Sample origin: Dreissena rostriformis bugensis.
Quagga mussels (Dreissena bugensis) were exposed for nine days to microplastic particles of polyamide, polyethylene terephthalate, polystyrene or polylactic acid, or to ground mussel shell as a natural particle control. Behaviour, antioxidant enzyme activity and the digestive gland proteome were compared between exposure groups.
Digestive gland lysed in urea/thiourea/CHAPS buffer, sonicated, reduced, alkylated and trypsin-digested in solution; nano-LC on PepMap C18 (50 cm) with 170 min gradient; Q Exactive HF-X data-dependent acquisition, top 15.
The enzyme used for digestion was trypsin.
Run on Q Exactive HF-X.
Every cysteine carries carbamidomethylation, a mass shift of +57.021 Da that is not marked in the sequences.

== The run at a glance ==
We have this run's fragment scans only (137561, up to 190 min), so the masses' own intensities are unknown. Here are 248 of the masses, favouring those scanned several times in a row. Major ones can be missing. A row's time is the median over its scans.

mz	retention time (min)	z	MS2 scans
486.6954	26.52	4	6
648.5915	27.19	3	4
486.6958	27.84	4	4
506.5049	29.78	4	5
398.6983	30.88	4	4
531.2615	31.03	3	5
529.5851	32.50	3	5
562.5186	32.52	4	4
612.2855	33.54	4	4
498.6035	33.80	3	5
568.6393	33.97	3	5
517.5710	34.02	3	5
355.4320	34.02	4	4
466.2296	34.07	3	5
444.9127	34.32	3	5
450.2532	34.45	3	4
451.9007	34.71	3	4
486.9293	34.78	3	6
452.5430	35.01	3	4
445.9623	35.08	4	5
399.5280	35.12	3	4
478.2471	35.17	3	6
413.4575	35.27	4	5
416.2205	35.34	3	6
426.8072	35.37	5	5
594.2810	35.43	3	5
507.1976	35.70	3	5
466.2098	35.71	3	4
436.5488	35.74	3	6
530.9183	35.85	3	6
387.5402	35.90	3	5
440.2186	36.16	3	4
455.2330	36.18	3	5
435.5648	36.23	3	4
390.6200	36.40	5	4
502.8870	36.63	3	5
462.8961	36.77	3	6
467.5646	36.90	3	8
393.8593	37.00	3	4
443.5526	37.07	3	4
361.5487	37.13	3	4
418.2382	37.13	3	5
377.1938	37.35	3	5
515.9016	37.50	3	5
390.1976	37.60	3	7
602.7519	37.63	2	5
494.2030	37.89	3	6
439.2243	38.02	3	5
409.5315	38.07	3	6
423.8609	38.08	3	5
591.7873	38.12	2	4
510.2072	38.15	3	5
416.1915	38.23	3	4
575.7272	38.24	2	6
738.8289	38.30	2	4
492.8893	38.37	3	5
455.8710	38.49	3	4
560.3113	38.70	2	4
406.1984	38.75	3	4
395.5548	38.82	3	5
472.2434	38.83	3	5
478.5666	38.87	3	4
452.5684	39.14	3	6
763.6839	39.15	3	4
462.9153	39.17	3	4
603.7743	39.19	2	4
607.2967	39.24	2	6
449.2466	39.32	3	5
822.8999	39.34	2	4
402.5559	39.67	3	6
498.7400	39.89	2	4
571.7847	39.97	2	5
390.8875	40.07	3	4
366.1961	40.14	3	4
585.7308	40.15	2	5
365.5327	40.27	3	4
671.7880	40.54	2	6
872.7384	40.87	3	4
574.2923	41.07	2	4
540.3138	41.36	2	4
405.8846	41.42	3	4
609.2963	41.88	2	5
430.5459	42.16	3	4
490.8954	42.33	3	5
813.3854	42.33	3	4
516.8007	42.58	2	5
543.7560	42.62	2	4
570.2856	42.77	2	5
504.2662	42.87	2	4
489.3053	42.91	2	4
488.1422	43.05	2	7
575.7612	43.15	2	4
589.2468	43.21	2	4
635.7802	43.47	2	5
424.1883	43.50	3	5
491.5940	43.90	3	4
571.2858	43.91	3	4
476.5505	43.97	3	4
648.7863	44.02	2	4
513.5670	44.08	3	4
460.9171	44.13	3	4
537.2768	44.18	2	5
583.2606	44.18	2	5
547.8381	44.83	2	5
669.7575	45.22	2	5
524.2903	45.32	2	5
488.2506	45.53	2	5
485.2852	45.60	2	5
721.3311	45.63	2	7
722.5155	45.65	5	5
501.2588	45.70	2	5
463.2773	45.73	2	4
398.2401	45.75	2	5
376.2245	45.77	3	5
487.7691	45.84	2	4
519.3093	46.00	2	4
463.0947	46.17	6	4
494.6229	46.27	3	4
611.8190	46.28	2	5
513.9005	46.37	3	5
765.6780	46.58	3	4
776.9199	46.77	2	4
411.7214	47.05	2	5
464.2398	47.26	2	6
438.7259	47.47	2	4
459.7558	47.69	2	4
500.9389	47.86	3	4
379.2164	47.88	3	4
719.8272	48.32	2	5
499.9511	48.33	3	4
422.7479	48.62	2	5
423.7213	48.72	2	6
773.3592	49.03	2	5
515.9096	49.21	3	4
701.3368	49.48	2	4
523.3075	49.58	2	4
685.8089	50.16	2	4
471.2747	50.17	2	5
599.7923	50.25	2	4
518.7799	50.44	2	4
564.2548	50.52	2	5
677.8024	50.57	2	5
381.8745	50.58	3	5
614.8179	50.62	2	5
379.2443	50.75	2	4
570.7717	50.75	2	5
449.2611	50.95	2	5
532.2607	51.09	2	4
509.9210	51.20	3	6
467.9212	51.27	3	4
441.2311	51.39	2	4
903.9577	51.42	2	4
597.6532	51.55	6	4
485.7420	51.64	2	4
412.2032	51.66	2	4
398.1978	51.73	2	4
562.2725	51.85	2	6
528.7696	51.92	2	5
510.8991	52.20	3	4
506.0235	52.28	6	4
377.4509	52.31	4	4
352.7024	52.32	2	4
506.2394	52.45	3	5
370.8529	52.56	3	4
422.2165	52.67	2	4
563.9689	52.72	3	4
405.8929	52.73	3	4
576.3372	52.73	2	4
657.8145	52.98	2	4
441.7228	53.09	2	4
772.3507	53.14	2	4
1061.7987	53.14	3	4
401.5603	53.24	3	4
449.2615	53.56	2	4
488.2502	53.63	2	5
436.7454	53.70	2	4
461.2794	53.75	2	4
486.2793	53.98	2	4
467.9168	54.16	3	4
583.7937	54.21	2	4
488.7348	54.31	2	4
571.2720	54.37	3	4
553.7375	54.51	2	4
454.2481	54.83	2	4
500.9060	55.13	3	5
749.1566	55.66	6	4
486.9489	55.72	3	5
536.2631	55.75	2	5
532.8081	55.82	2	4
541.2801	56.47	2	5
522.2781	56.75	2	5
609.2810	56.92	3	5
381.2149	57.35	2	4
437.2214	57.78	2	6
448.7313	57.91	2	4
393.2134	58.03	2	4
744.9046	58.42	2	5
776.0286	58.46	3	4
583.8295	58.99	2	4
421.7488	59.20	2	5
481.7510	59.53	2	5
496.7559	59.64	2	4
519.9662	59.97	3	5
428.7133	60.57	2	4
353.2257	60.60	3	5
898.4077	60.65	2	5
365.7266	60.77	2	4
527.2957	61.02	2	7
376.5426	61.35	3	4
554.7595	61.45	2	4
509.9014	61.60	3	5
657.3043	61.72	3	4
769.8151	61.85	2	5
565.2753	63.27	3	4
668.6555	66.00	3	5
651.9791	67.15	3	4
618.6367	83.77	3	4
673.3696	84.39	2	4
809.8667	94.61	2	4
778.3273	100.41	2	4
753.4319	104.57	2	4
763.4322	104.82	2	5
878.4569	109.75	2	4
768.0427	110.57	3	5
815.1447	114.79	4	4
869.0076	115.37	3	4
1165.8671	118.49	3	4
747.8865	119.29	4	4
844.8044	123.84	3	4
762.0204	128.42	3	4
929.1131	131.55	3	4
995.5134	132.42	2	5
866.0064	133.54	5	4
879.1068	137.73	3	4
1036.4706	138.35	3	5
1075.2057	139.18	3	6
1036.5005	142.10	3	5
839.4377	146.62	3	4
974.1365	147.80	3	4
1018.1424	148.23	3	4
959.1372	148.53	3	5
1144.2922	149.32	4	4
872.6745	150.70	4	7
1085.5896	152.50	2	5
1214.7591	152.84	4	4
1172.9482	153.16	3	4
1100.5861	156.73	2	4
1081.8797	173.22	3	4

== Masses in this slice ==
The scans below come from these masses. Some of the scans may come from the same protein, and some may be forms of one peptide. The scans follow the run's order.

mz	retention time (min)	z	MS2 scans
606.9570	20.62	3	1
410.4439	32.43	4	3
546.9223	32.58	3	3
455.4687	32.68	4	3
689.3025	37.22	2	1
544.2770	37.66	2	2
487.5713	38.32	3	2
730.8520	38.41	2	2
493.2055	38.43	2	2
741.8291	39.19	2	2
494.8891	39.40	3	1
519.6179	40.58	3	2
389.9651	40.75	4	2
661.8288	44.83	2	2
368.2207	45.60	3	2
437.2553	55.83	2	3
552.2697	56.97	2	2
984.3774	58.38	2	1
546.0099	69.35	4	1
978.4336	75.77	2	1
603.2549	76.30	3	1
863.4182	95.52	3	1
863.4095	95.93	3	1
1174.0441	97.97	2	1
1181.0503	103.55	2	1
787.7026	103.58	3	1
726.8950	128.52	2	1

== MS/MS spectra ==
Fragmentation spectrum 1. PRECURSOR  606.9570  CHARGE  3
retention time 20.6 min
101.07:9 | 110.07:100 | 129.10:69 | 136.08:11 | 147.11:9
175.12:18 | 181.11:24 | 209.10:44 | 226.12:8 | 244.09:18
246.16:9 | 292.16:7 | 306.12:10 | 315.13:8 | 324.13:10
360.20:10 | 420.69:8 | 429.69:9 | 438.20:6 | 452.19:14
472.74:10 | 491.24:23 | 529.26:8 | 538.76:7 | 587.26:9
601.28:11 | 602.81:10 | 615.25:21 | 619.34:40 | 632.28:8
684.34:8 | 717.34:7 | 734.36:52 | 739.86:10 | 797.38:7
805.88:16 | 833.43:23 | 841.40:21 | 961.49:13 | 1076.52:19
Peak identities: y1 = 175.12, y2 = 246.16, y3 = 360.20, y4 = 491.24, y5 = 619.34, y6 = 734.36, y7 = 833.43, y8 = 961.49, y9 = 1076.52, y9++ = 538.76, y10++ = 602.81, y11++ = 684.34, y13++ = 805.88, y14++ = 841.40, b2 = 209.10, b3 = 324.13, b4 = 452.19, b5 = 615.25, b7++ = 429.69, y6-NH3 = 717.34, y8-NH3++ = 472.74, y12-NH3++ = 739.86, y13-NH3++ = 797.38, b3-H2O = 306.12, b7-H2O++ = 420.69, a2 = 181.11, a5 = 587.26, precursor-NH3+++ = 601.28, internal DQ = 244.09, internal YK = 292.16, internal ADQ = 315.13, imm. Q = 101.07, imm. H = 110.07, imm. Y = 136.08
Top hit: HADQYKDQVDKMNAR (confident, 99%)

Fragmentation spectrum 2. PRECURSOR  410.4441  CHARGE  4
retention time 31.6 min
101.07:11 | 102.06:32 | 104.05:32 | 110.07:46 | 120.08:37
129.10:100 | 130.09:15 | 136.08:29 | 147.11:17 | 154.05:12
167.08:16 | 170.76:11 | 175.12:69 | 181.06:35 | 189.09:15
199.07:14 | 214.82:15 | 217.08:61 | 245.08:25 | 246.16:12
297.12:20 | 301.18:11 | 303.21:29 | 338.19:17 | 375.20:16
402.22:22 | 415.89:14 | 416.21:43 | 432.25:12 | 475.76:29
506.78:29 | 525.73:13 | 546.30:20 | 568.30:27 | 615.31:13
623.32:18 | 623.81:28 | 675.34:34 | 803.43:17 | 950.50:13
Peak identities: y1 = 175.12, y2 = 303.21, y3 = 432.25, y4 = 546.30, y5 = 675.34, y6 = 803.43, y6++ = 402.22, y7 = 950.50, y7++ = 475.76, y9++ = 568.30, b2 = 245.08, y10-H2O++ = 623.32, y10-NH3++ = 623.81, a2 = 217.08, imm. Q = 101.07, imm. E = 102.06, imm. M = 104.05, imm. F = 120.08
Top hit: DEMQGQFKENEKR (confident, 99%)

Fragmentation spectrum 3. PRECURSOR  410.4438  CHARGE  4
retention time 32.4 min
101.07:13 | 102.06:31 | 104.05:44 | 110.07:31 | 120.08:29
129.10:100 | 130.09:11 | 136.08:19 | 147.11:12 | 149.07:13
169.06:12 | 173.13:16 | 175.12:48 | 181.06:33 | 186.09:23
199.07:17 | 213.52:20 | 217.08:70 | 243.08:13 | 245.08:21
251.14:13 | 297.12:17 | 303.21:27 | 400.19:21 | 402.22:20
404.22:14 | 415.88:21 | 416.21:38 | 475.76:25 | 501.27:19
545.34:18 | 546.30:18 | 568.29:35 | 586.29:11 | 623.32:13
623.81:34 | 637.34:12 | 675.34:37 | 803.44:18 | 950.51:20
Same precursor as scan 2. The peaks in common include that scan's y2, y4, y5, y6, y6++, y7, y7++ and y9++.
Peak identities: y1 = 175.12, y2 = 303.21, y4 = 546.30, y5 = 675.34, y6 = 803.44, y6++ = 402.22, y7 = 950.51, y7++ = 475.76, y9++ = 568.29, b2 = 245.08, y10-H2O++ = 623.32, y10-NH3++ = 623.81, a2 = 217.08, internal QG = 186.09, imm. Q = 101.07, imm. E = 102.06, imm. M = 104.05, imm. F = 120.08
Top hit: DEMQGQFKENEKR (confident, 99%)

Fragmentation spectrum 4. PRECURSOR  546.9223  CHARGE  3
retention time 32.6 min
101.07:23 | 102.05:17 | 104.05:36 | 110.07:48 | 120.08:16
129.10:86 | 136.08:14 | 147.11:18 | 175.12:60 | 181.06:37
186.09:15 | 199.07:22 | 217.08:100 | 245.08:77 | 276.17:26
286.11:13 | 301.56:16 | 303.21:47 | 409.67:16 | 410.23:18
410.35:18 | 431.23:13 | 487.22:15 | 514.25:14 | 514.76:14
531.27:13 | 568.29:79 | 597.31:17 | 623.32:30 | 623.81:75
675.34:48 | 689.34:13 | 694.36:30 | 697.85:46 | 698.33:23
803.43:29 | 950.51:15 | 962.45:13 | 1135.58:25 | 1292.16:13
The same neutral mass as scan 3, in a different charge state and at about the same time. The peaks in common include scan 3's b2, y1, y2, y5, y6, y7 and y9++.
Peak identities: y1 = 175.12, y2 = 303.21, y5 = 675.34, y6 = 803.43, y7 = 950.51, y9 = 1135.58, y9++ = 568.29, y11++ = 697.85, b2 = 245.08, y8-NH3++ = 531.27, y10-H2O++ = 623.32, y10-NH3++ = 623.81, y11-NH3++ = 689.34, a2 = 217.08, internal QG = 186.09, internal FK = 276.17, imm. Q = 101.07, imm. E = 102.05, imm. M = 104.05, imm. F = 120.08
Top hit: DEMQGQFKENEKR (confident, 99%)

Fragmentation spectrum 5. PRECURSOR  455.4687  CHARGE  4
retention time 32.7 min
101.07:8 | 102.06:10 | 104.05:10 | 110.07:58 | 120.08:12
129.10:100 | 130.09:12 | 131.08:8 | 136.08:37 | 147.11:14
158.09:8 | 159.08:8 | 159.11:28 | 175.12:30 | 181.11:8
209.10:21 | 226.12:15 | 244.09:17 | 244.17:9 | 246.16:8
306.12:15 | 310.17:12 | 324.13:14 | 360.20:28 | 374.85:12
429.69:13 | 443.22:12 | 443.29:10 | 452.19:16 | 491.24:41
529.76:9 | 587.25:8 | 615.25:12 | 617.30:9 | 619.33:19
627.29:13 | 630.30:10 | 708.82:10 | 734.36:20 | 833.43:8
Same neutral mass as scan 1, in a different charge state, but 12 min later. Recurring here: that scan's b7++, y1, y2, y3, y4, y5, y6 and y7.
Peak identities: y1 = 175.12, y2 = 246.16, y3 = 360.20, y4 = 491.24, y5 = 619.33, y5++ = 310.17, y6 = 734.36, y7 = 833.43, b2 = 209.10, b3 = 324.13, b4 = 452.19, b5 = 615.25, b7++ = 429.69, y1-NH3 = 158.09, y9-H2O++ = 529.76, b3-H2O = 306.12, a2 = 181.11, a5 = 587.25, internal DQ = 244.09, imm. Q = 101.07, imm. M = 104.05, imm. H = 110.07, imm. Y = 136.08
Top hit: HADQYKDQVDKMNAR (confident, 99%)

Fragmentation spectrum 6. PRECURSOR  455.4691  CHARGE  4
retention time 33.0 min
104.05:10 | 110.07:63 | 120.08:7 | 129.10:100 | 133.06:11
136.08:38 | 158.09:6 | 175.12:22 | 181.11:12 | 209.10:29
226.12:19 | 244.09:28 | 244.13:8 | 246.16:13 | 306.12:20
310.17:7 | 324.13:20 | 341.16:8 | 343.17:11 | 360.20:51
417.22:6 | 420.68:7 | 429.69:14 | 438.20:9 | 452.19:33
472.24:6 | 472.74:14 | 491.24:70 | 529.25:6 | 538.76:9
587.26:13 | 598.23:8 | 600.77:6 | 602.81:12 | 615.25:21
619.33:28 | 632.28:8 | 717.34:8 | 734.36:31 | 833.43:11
The same precursor as scan 5 and at about the same time. Recurring here: scan 5's y1, y2, y3, y4, y5, y5++, y6 and y7.
Peak identities: y1 = 175.12, y2 = 246.16, y3 = 360.20, y4 = 491.24, y5 = 619.33, y5++ = 310.17, y6 = 734.36, y7 = 833.43, y7++ = 417.22, y9++ = 538.76, y10++ = 602.81, b2 = 209.10, b3 = 324.13, b4 = 452.19, b5 = 615.25, b7++ = 429.69, b10++ = 600.77, y1-NH3 = 158.09, y3-NH3 = 343.17, y6-NH3 = 717.34, y8-H2O++ = 472.24, y8-NH3++ = 472.74, b3-H2O = 306.12, b5-NH3 = 598.23, b7-H2O++ = 420.68, a2 = 181.11, a5 = 587.26, internal DQ = 244.09, internal KD = 244.13, imm. M = 104.05, imm. H = 110.07, imm. Y = 136.08
Top hit: HADQYKDQVDKMNAR (confident, 99%)

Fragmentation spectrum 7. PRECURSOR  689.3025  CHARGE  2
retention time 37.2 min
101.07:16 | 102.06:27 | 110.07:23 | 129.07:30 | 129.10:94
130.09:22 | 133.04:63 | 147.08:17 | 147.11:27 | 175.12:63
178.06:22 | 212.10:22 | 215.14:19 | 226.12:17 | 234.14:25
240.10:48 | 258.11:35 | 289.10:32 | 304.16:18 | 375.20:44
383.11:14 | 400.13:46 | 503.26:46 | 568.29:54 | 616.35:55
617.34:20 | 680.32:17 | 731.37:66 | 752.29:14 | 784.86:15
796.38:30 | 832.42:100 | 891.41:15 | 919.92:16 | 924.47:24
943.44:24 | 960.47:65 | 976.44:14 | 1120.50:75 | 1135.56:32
Peak identities: y1 = 175.12, y2 = 304.16, y3 = 375.20, y4 = 503.26, y5 = 616.35, y6 = 731.37, y7 = 832.42, y8 = 960.47, y9 = 1120.50, b2 = 258.11, y8-NH3 = 943.44, b2-H2O = 240.10, b3-H2O = 400.13, a1 = 102.06, internal QC = 289.10, imm. Q = 101.07, imm. C(cam) = 133.04
Top hit: EQCQTDLQAER (confident, 99%)

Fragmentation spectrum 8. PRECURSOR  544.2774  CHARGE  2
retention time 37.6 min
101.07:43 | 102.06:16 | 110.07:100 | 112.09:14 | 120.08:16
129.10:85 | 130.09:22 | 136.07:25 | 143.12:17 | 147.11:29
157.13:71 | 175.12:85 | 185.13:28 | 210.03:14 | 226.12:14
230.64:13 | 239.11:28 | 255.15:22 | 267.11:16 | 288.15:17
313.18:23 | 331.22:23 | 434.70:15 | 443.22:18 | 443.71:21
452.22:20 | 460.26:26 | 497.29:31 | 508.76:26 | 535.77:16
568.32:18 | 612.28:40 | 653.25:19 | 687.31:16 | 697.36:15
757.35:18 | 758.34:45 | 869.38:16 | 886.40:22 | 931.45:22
Peak identities: y1 = 175.12, y2 = 331.22, y3 = 460.26, y4++ = 288.15, y7++ = 452.22, y8++ = 508.76, b2 = 185.13, b3 = 313.18, y5-NH3 = 687.31, y6-NH3 = 758.34, y7-NH3 = 886.40, y7-NH3++ = 443.71, a2 = 157.13, precursor-NH3++ = 535.77, imm. Q = 101.07, imm. E = 102.06, imm. R-NH3 = 112.09
Top hit: ALQAEDERR (confident, 99%)

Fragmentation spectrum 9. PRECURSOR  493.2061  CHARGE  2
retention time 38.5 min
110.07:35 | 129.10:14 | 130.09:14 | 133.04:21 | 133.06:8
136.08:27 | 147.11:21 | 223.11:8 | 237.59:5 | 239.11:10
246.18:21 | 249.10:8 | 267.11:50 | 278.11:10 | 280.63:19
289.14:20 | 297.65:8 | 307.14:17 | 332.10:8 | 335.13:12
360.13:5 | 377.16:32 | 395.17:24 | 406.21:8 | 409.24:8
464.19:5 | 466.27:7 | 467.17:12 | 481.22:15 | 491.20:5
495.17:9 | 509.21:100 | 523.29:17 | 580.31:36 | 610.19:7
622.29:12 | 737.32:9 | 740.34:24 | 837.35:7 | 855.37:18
Peak identities: no ion series assigned
Top hit: unknown
Part of the spectrum fits: HEQNIDCGGGYVK/3 at m/z 492.89, with y1 = 147.11, y2 = 246.18, b2 = 267.11, b3 = 395.17, y3 = 409.24, y4 = 466.27, b4 = 509.21, y5 = 523.29, y6 = 580.31, b5 = 622.29, b6 = 737.32, y7 = 740.34, y8 = 855.37

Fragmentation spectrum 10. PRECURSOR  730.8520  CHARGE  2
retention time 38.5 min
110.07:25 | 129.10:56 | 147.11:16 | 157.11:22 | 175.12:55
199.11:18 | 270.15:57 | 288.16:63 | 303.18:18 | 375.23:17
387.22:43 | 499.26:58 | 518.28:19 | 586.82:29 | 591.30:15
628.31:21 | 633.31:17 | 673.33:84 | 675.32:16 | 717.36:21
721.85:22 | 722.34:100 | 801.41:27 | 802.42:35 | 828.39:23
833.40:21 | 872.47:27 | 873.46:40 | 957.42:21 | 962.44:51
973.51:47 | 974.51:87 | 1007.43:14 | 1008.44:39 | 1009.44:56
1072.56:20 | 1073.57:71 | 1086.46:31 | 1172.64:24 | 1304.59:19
Peak identities: y1 = 175.12, y3 = 375.23, y5 = 633.31, y7 = 833.40, y8 = 962.44, y11 = 1304.59, b4 = 499.26, b5 = 628.31, b7 = 828.39, b8 = 957.42, b9 = 1086.46, y1-H2O = 157.11, precursor-H2O++ = 721.85, precursor-NH3++ = 722.34
Top hit: RQVDEAEEEVTR (confident, 99%)

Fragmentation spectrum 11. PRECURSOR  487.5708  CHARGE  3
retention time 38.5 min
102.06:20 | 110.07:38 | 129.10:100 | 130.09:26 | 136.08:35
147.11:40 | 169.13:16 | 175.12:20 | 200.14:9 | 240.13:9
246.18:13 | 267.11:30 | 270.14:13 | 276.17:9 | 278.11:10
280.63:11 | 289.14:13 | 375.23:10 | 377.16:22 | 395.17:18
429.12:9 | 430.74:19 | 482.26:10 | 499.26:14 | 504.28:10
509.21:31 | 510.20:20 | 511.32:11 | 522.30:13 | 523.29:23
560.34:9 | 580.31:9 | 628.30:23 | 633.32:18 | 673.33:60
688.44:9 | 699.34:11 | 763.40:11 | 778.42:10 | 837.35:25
The same neutral mass as scan 10, in a different charge state and at about the same time. The peaks in common include that scan's b4, b5, y1, y3 and y5.
Peak identities: y1 = 175.12, y2 = 276.17, y3 = 375.23, y4 = 504.28, y5 = 633.32, b4 = 499.26, b5 = 628.30, b6 = 699.34, imm. E = 102.06
Top hit: RQVDEAEEEVTR (fairly confident, 90%)

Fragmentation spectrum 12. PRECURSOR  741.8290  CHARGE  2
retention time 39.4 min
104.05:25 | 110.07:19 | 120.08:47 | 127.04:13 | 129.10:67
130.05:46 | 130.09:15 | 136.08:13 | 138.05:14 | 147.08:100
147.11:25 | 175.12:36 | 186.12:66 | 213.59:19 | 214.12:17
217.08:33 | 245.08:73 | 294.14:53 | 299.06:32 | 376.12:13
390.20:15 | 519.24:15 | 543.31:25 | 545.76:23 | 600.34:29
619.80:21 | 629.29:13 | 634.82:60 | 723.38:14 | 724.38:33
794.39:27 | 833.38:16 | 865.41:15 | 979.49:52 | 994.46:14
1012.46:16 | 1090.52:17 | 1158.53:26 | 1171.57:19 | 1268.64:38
Relative to scan 4, this peptide measures about 156.10 Da lighter. Recurring here: that scan's b2. Moved by the same mass, divided by the ion's charge: scan 4's y2 to 147.11 (y1 here), y5 to 519.24 (y4 here), y9 to 979.49 (y8 here), y11++ to 619.80 (y10++ here).
Peak identities: y1 = 147.11, y3 = 390.20, y4 = 519.24, y8 = 979.49, y10++ = 619.80, b2 = 245.08, b3 = 376.12, y1-H2O = 129.10, y1-NH3 = 130.09, y9-NH3 = 1090.52, y9-NH3++ = 545.76, a2 = 217.08, imm. M = 104.05, imm. F = 120.08
Top hit: DEMQGQFKENEK (confident, 99%)

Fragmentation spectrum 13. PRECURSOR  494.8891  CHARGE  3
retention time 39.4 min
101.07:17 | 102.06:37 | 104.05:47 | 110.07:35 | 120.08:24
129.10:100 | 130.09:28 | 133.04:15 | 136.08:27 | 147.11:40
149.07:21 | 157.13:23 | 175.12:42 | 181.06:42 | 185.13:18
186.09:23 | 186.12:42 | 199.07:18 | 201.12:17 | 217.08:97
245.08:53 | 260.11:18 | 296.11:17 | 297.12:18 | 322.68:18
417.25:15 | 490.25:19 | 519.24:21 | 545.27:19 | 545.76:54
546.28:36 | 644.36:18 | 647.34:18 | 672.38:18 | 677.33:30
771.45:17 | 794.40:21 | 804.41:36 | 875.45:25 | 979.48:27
Same neutral mass as scan 12, in a different charge state and at about the same time. The peaks in common include scan 12's b2, y1, y4 and y8.
Peak identities: y1 = 147.11, y4 = 519.24, y5 = 647.34, y6 = 794.40, y8 = 979.48, y8++ = 490.25, b2 = 245.08, y1-H2O = 129.10, y1-NH3 = 130.09, y9-H2O++ = 545.27, y9-NH3++ = 545.76, a2 = 217.08, imm. Q = 101.07, imm. E = 102.06, imm. M = 104.05, imm. F = 120.08
Top hit: DEMQGQFKENEK (confident, 99%)

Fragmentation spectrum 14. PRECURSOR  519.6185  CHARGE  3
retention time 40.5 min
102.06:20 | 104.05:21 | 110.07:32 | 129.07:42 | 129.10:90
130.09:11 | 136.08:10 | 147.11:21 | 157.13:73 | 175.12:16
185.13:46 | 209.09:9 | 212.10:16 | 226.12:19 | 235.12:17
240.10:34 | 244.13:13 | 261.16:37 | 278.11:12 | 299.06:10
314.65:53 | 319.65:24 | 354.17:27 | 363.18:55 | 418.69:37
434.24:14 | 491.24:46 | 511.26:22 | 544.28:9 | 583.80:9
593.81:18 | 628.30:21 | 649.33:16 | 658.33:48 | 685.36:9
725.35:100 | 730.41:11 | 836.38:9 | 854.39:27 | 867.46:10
Peak identities: y1 = 175.12, y9++ = 544.28, y10++ = 593.81, y11++ = 658.33, y11-H2O++ = 649.33, imm. E = 102.06
Top hit: LKEVALQAEDERR (fairly confident, 90%)

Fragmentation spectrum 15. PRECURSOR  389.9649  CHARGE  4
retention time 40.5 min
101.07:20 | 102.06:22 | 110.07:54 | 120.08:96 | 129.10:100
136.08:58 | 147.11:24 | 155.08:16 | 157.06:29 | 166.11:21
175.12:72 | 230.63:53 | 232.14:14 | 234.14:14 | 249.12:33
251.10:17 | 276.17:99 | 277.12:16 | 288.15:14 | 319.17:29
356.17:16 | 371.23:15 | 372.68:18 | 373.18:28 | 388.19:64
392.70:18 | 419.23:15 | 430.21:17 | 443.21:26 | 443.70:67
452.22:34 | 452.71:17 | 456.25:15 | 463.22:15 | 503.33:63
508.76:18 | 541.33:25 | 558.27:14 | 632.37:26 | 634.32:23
Compared with scan 8, this peptide measures about 469.29 Da heavier. Recurring here: scan 8's y1, y4++, y7++ and y8++.
Peak identities: y1 = 175.12, y2++ = 166.11, y3++ = 230.63, y4++ = 288.15, y6++ = 388.19, y7++ = 452.22, y8++ = 508.76, b5 = 541.33, y4-NH3 = 558.27, y7-H2O++ = 443.21, y7-NH3++ = 443.70, imm. Q = 101.07, imm. E = 102.06
Top hit: LKEVALQAEDERR (confident, 99%)

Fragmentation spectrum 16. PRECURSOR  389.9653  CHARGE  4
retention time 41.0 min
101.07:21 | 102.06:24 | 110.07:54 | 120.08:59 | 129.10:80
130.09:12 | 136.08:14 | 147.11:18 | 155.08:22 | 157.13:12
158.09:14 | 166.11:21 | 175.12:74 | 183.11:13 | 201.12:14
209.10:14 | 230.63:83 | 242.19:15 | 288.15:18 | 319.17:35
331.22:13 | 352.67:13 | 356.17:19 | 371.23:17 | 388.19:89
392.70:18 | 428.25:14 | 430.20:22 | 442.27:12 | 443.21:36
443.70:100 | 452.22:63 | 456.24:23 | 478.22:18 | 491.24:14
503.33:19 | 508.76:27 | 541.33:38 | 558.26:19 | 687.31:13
Same precursor as scan 15. Shared peaks include that scan's b5, y1, y2++, y3++, y4++, y6++, y7++ and y8++.
Peak identities: y1 = 175.12, y2 = 331.22, y2++ = 166.11, y3++ = 230.63, y4++ = 288.15, y5++ = 352.67, y6++ = 388.19, y7++ = 452.22, y8++ = 508.76, b2 = 242.19, b3 = 371.23, b5 = 541.33, y1-NH3 = 158.09, y4-NH3 = 558.26, y5-NH3 = 687.31, y7-H2O++ = 443.21, y7-NH3++ = 443.70, internal KEVA = 428.25, imm. Q = 101.07, imm. E = 102.06
Top hit: LKEVALQAEDERR (confident, 99%)

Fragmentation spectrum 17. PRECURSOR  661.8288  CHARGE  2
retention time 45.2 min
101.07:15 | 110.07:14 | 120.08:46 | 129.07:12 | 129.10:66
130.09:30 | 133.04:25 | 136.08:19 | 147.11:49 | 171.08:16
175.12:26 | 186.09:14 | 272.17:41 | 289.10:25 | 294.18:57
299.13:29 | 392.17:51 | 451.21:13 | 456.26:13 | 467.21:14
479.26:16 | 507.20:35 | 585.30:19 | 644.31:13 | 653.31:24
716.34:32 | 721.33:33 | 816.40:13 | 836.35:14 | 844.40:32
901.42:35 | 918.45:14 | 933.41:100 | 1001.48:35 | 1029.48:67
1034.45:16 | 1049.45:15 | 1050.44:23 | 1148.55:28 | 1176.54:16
Peak identities: y1 = 147.11, y2 = 294.18, y4 = 479.26, b4 = 456.26, b5 = 585.30, b6 = 716.34, b7 = 844.40, b8 = 901.42, b8++ = 451.21, b9 = 1029.48, b10 = 1176.54, y1-H2O = 129.10, y1-NH3 = 130.09, y6-NH3 = 721.33, a9 = 1001.48, a10 = 1148.55, precursor-NH3++ = 653.31, internal QG = 186.09, imm. Q = 101.07, imm. F = 120.08
Top hit: LARDEMQGQFK (confident, 99%)

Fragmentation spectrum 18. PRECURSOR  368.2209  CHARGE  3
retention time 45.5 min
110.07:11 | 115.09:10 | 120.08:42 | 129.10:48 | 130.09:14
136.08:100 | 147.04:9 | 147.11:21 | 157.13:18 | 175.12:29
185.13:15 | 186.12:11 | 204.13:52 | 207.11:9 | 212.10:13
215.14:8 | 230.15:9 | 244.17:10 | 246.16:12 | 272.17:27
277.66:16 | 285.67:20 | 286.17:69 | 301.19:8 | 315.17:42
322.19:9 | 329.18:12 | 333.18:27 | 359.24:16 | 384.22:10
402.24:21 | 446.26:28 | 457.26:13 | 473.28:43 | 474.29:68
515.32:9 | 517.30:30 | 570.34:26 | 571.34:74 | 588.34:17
Peak identities: y1 = 147.11, y2 = 204.13, y3 = 333.18, y4 = 446.26, y5 = 517.30, y6 = 588.34, b2 = 230.15, b3 = 301.19, b4 = 402.24, b5 = 515.32, y1-H2O = 129.10, y1-NH3 = 130.09, y2-H2O = 186.12, y3-H2O = 315.17, b4-H2O = 384.22
Top hit: TKATIAALEGK (confident, 99%)

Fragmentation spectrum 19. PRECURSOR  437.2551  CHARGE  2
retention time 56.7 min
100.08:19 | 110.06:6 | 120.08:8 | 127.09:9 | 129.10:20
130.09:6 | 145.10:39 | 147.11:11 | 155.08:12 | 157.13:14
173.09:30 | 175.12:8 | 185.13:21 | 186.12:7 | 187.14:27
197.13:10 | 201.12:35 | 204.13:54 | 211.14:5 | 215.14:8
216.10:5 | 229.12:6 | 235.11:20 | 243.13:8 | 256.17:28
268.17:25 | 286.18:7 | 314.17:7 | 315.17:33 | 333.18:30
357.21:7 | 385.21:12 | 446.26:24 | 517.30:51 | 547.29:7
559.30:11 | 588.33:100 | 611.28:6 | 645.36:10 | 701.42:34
Against scan 18, the neutral mass is about 229.15 Da lighter. The peaks in common include that scan's y1, y2, y3, y4, y5 and y6. Shifted by that mass: that scan's b4 to 173.09 (b2 here), b5 to 286.18 (b3 here).
Peak identities: y1 = 147.11, y2 = 204.13, y3 = 333.18, y4 = 446.26, y5 = 517.30, y6 = 588.33, y7 = 701.42, b2 = 173.09, b3 = 286.18, b4 = 357.21, y1-H2O = 129.10, y1-NH3 = 130.09, y2-H2O = 186.12, y3-H2O = 315.17, b2-H2O = 155.08, b3-H2O = 268.17, a2 = 145.10, internal IA-CO = 157.13, internal IA = 185.13, internal TI-CO = 187.14, internal TI-H2O = 197.13, internal TI = 215.14, internal LE = 243.13, internal IAA = 256.17, internal ALE = 314.17, internal AALE = 385.21
Top hit: ATIAALEGK (confident, 99%)

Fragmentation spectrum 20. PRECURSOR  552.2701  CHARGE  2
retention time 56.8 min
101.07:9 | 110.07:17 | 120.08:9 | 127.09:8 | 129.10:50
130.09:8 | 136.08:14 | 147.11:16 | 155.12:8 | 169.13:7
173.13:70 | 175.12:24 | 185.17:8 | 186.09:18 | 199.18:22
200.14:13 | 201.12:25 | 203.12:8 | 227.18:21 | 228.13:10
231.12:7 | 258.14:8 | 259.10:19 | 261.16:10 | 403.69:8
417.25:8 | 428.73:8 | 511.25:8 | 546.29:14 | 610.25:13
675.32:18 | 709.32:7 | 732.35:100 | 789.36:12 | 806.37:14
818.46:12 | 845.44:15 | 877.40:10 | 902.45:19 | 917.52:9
Peak identities: y1 = 175.12, y3 = 417.25, y4 = 546.29, y5 = 675.32, y6 = 732.35, y7 = 845.44, b3 = 259.10
Top hit: GSNIGEELER (confident, 99%)

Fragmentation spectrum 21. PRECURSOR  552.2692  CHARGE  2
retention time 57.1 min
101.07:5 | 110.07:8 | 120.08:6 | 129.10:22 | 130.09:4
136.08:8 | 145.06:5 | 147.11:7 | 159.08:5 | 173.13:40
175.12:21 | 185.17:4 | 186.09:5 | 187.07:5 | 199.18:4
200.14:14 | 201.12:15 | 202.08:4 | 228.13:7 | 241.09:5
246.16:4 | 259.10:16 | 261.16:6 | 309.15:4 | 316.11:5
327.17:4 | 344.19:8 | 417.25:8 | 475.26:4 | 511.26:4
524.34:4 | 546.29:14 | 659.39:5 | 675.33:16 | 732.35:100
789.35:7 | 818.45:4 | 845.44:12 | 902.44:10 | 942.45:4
Same precursor as scan 20 and at about the same time. Recurring here: scan 20's b3, y1, y3, y4, y5, y6 and y7.
Peak identities: y1 = 175.12, y3 = 417.25, y4 = 546.29, y5 = 675.33, y6 = 732.35, y7 = 845.44, b2 = 145.06, b3 = 259.10, y8-NH3 = 942.45, b3-H2O = 241.09, internal GE-CO = 159.08, internal GE = 187.07, internal NI-CO = 200.14, internal SN = 202.08, internal NI = 228.13, internal GEE = 316.11
Top hit: GSNIGEELER (confident, 99%)

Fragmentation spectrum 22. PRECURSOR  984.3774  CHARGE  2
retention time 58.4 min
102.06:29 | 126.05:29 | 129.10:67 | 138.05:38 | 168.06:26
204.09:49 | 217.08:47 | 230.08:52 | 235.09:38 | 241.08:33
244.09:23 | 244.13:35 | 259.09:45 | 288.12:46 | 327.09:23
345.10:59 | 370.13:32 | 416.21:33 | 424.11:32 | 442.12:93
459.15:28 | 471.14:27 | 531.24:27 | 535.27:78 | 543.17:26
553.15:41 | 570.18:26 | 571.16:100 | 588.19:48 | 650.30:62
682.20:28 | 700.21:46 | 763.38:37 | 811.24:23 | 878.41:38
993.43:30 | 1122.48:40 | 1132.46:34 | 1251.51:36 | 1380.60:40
Peak identities: y2 = 235.09, y5 = 535.27, y6 = 650.30, y7 = 763.38, y8 = 878.41, y9 = 993.43, y10 = 1122.48, y11 = 1251.51, b3 = 230.08, b4 = 345.10, b6 = 588.19, y1-H2O = 102.06, y2-H2O = 217.08, y3-H2O = 288.12, b4-H2O = 327.09, b5-NH3 = 442.12, b6-H2O = 570.18, b6-NH3 = 571.16, b7-NH3 = 700.21, internal EE-H2O = 241.08, internal NE = 244.09, internal DK = 244.13, internal EE = 259.09, internal DKTA = 416.21
Top hit: GGDDNEEEEDDLDKTADT (confident, 99%)

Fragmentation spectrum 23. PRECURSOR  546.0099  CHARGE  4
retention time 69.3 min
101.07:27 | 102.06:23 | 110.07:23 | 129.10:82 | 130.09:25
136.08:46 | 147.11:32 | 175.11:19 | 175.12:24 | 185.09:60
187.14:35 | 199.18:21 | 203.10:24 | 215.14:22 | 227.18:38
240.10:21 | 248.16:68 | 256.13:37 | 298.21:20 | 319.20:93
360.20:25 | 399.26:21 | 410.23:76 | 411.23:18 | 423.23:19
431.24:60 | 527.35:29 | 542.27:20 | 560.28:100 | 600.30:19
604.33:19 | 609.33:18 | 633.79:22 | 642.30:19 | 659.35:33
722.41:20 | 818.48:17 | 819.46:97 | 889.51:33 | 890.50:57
Peak identities: y3 = 360.20, y4 = 431.24, y5 = 560.28, y6 = 659.35, b5 = 600.30, b10++ = 633.79, y5-H2O = 542.27, imm. Q = 101.07, imm. E = 102.06
Top hit: KLENDM[Oxidation]KDFEQQVEAANR (fairly confident, 90%)
Probable co-eluting peptide: TTAPLEAVYK/2 at m/z 546.80, with y1 = 147.11, b2 = 203.10, y5 = 609.33, y6 = 722.41, y7 = 819.46, y8 = 890.50

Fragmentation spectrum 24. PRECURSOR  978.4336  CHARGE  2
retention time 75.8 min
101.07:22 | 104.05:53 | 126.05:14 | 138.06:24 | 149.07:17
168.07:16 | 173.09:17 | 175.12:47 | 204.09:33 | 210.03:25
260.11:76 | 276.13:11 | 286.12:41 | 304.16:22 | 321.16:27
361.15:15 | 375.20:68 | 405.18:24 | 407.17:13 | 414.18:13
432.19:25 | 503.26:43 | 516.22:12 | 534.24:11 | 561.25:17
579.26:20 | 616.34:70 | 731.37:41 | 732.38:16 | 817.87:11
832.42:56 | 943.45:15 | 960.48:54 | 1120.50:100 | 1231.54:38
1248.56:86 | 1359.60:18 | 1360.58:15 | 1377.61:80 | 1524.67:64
Against scan 7, this peptide measures about 578.26 Da heavier. The peaks in common include that scan's y2, y3, y4, y5, y6, y7, y8 and y9.
Peak identities: y1 = 175.12, y2 = 304.16, y3 = 375.20, y4 = 503.26, y5 = 616.34, y6 = 731.37, y7 = 832.42, y8 = 960.48, y9 = 1120.50, y10 = 1248.56, y11 = 1377.61, y12 = 1524.67, b2 = 173.09, b4 = 432.19, b5 = 579.26, y8-NH3 = 943.45, y10-NH3 = 1231.54, y11-H2O = 1359.60, y11-NH3 = 1360.58, y13-H2O++ = 817.87, b3-H2O = 286.12, b4-H2O = 414.18, b5-H2O = 561.25, a3 = 276.13, internal MQ = 260.11, internal TMQ = 361.15, internal QFE = 405.18, internal MQF = 407.17, imm. Q = 101.07, imm. M = 104.05
Top hit: ATMQFEQCQTDLQAER (confident, 99%)

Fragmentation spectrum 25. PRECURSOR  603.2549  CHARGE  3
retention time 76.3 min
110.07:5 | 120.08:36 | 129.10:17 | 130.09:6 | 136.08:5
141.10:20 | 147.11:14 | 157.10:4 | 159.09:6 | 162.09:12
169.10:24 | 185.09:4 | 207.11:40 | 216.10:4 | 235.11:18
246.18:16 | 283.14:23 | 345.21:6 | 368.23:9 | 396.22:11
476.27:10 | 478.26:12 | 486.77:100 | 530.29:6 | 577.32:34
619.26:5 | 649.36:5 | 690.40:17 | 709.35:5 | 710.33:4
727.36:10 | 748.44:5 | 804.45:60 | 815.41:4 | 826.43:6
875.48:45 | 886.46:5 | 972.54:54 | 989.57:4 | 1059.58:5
Peak identities: no ion series assigned
Top hit: no peptide assigned

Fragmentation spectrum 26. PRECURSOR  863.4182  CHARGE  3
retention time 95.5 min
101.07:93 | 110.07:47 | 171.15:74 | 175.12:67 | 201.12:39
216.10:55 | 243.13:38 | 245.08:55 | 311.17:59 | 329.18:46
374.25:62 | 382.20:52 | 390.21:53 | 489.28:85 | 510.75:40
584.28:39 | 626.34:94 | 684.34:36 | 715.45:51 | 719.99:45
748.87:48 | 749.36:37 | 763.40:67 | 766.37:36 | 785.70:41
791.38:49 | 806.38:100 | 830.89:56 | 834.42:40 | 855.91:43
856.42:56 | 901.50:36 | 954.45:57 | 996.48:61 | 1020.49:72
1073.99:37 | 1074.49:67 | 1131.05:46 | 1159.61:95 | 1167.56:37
Peak identities: no ion series assigned
Top hit: none found

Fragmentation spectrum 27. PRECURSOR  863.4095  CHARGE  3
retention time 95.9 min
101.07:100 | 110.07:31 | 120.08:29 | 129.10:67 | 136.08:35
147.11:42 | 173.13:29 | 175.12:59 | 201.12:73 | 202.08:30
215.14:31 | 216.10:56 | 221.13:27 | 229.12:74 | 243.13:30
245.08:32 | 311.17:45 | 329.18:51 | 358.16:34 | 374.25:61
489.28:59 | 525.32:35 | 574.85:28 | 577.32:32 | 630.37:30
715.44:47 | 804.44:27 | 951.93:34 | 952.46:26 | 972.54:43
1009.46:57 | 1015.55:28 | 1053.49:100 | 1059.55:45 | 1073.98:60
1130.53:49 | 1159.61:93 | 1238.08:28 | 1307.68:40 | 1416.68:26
Peak identities: no ion series assigned
Top hit: none found

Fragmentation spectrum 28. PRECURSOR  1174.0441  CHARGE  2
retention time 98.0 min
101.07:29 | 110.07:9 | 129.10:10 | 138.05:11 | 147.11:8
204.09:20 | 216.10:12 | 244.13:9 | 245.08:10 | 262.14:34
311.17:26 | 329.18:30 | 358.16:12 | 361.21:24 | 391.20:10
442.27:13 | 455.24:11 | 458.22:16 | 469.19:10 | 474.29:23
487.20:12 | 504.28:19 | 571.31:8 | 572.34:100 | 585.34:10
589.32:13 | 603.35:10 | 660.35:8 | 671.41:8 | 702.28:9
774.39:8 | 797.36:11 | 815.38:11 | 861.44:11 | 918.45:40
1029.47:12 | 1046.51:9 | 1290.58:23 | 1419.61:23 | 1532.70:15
Peak identities: y1 = 147.11, y2 = 262.14, y3 = 361.21, y4 = 474.29, y5 = 589.32, y6 = 660.35, y7 = 774.39, y8 = 861.44, y9 = 918.45, y10 = 1046.51, y12 = 1290.58, y13 = 1419.61, y14 = 1532.70, b3 = 329.18, b4 = 442.27, b5 = 571.31, b7 = 815.38, y1-H2O = 129.10, y2-H2O = 244.13, b3-H2O = 311.17, b7-H2O = 797.36, internal SQ = 216.10, internal ED = 245.08, internal LED = 358.16, internal SQLE = 458.22, internal LEDE = 487.20, imm. Q = 101.07
Top hit: ISQLEDELEDEQGSNADLVDK (confident, 99%)

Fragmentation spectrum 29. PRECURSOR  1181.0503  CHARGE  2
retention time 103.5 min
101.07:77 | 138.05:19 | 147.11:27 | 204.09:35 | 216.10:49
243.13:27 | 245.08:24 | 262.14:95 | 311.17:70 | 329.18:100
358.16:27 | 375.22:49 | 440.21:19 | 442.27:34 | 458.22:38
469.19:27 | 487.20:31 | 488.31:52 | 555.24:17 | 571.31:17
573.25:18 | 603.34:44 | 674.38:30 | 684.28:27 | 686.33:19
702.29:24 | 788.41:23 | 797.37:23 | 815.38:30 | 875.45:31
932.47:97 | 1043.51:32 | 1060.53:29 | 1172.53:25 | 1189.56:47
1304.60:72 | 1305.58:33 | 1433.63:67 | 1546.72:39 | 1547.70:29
Peak identities: no ion series assigned
Top hit: unknown

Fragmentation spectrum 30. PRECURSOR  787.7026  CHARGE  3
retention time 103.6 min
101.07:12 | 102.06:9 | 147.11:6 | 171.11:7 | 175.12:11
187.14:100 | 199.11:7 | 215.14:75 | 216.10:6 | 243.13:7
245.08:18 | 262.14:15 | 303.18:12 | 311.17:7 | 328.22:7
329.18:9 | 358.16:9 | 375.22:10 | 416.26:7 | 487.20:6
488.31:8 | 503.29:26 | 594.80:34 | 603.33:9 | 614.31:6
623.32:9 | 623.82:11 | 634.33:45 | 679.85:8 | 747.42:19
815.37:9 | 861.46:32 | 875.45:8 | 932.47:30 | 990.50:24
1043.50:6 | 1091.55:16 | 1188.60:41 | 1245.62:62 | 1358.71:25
Peak identities: no ion series assigned
Top hit: no peptide assigned

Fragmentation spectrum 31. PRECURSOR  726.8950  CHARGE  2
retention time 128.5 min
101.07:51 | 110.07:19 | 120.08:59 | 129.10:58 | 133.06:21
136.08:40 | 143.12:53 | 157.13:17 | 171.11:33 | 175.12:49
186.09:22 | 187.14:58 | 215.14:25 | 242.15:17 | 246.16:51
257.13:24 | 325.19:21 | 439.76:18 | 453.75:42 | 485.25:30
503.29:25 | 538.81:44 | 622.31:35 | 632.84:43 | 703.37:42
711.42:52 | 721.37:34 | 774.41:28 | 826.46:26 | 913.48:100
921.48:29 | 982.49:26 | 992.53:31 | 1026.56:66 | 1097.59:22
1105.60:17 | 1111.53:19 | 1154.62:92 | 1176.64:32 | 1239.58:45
Peak identities: y1 = 175.12, y3 = 485.25, y5 = 711.42, y7 = 913.48, y8 = 1026.56, y9 = 1097.59, y10 = 1154.62, b2 = 171.11, y11-H2O++ = 632.84, a2 = 143.12, internal QG = 186.09, internal GAI = 242.15, internal QGA = 257.13, imm. Q = 101.07, imm. F = 120.08, imm. Y = 136.08
Top hit: AVQGAISDILYFR (confident, 99%)
Probable co-eluting peptide: KIALLDDHVALAFAGLTADAR/3 at m/z 727.74, with y2 = 246.16, y7 = 703.37, y8 = 774.41, y9 = 921.48, y11 = 1105.60, y12 = 1176.64

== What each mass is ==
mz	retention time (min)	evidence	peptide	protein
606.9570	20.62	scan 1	HADQYKDQVDKMNAR	Myosin motor domain-containing protein (A0A9D4RDQ0)
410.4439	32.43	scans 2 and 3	DEMQGQFKENEKR	Myosin motor domain-containing protein (A0A9D4RDQ0)
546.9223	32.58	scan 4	DEMQGQFKENEKR	Myosin motor domain-containing protein (A0A9D4RDQ0)
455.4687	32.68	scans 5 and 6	HADQYKDQVDKMNAR	Myosin motor domain-containing protein (A0A9D4RDQ0)
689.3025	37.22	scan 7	EQCQTDLQAER	Myosin motor domain-containing protein (A0A9D4RDQ0)
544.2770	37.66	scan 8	ALQAEDERR	Myosin motor domain-containing protein (A0A9D4RDQ0)
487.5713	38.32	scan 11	RQVDEAEEEVTR	Myosin motor domain-containing protein (A0A9D4RDQ0)
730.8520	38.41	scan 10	RQVDEAEEEVTR	Myosin motor domain-containing protein (A0A9D4RDQ0)
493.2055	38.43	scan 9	unknown	-
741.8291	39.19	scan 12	DEMQGQFKENEK	Myosin motor domain-containing protein (A0A9D4RDQ0)
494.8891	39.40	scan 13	DEMQGQFKENEK	Myosin motor domain-containing protein (A0A9D4RDQ0)
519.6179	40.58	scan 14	LKEVALQAEDERR	Myosin motor domain-containing protein (A0A9D4RDQ0)
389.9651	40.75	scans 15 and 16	LKEVALQAEDERR	Myosin motor domain-containing protein (A0A9D4RDQ0)
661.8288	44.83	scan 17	LARDEMQGQFK	Myosin motor domain-containing protein (A0A9D4RDQ0)
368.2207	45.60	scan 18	TKATIAALEGK	Myosin motor domain-containing protein (A0A9D4RDQ0)
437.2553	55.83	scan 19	ATIAALEGK	Myosin motor domain-containing protein (A0A9D4RDQ0)
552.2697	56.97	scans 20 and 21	GSNIGEELER	Tyrosine-protein kinase receptor (A0A9D4I3V5)
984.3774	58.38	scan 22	GGDDNEEEEDDLDKTADT	Myosin motor domain-containing protein (A0A9D4RDQ0)
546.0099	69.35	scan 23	KLENDM[Oxidation]KDFEQQVEAANR	Myosin motor domain-containing protein (A0A9D4RDQ0)
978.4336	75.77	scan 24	ATMQFEQCQTDLQAER	Myosin motor domain-containing protein (A0A9D4RDQ0)
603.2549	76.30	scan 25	unknown	-
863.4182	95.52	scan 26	unknown	-
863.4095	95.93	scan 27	unknown	-
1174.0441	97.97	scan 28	ISQLEDELEDEQGSNADLVDK	Myosin motor domain-containing protein (A0A9D4RDQ0)
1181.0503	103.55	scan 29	unknown	-
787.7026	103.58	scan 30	unknown	-
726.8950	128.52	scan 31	AVQGAISDILYFR	Tyrosine-protein kinase receptor (A0A9D4I3V5)

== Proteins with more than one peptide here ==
- Scans 1, 2, 3, 4, 5, 6, 7, 8, 10, 11, 12, 13, 14, 15, 16, 17, 18, 19, 22, 23, 24 and 28: 14 peptides of Myosin motor domain-containing protein (DPMN_026642, A0A9D4RDQ0, Dreissena polymorpha). These scans cover residues 1514-1531, 1559-1574, 1631-1651, 1655-1670, 1705-1715, 1744-1771, 1777-1788 and 1837-1854 of its 1856 residues.
- Scans 20, 21 and 31: 2 peptides of Tyrosine-protein kinase receptor (DPMN_048306, A0A9D4I3V5, Dreissena polymorpha). These scans cover residues 1031-1040 and 1252-1264 of its 2176 residues.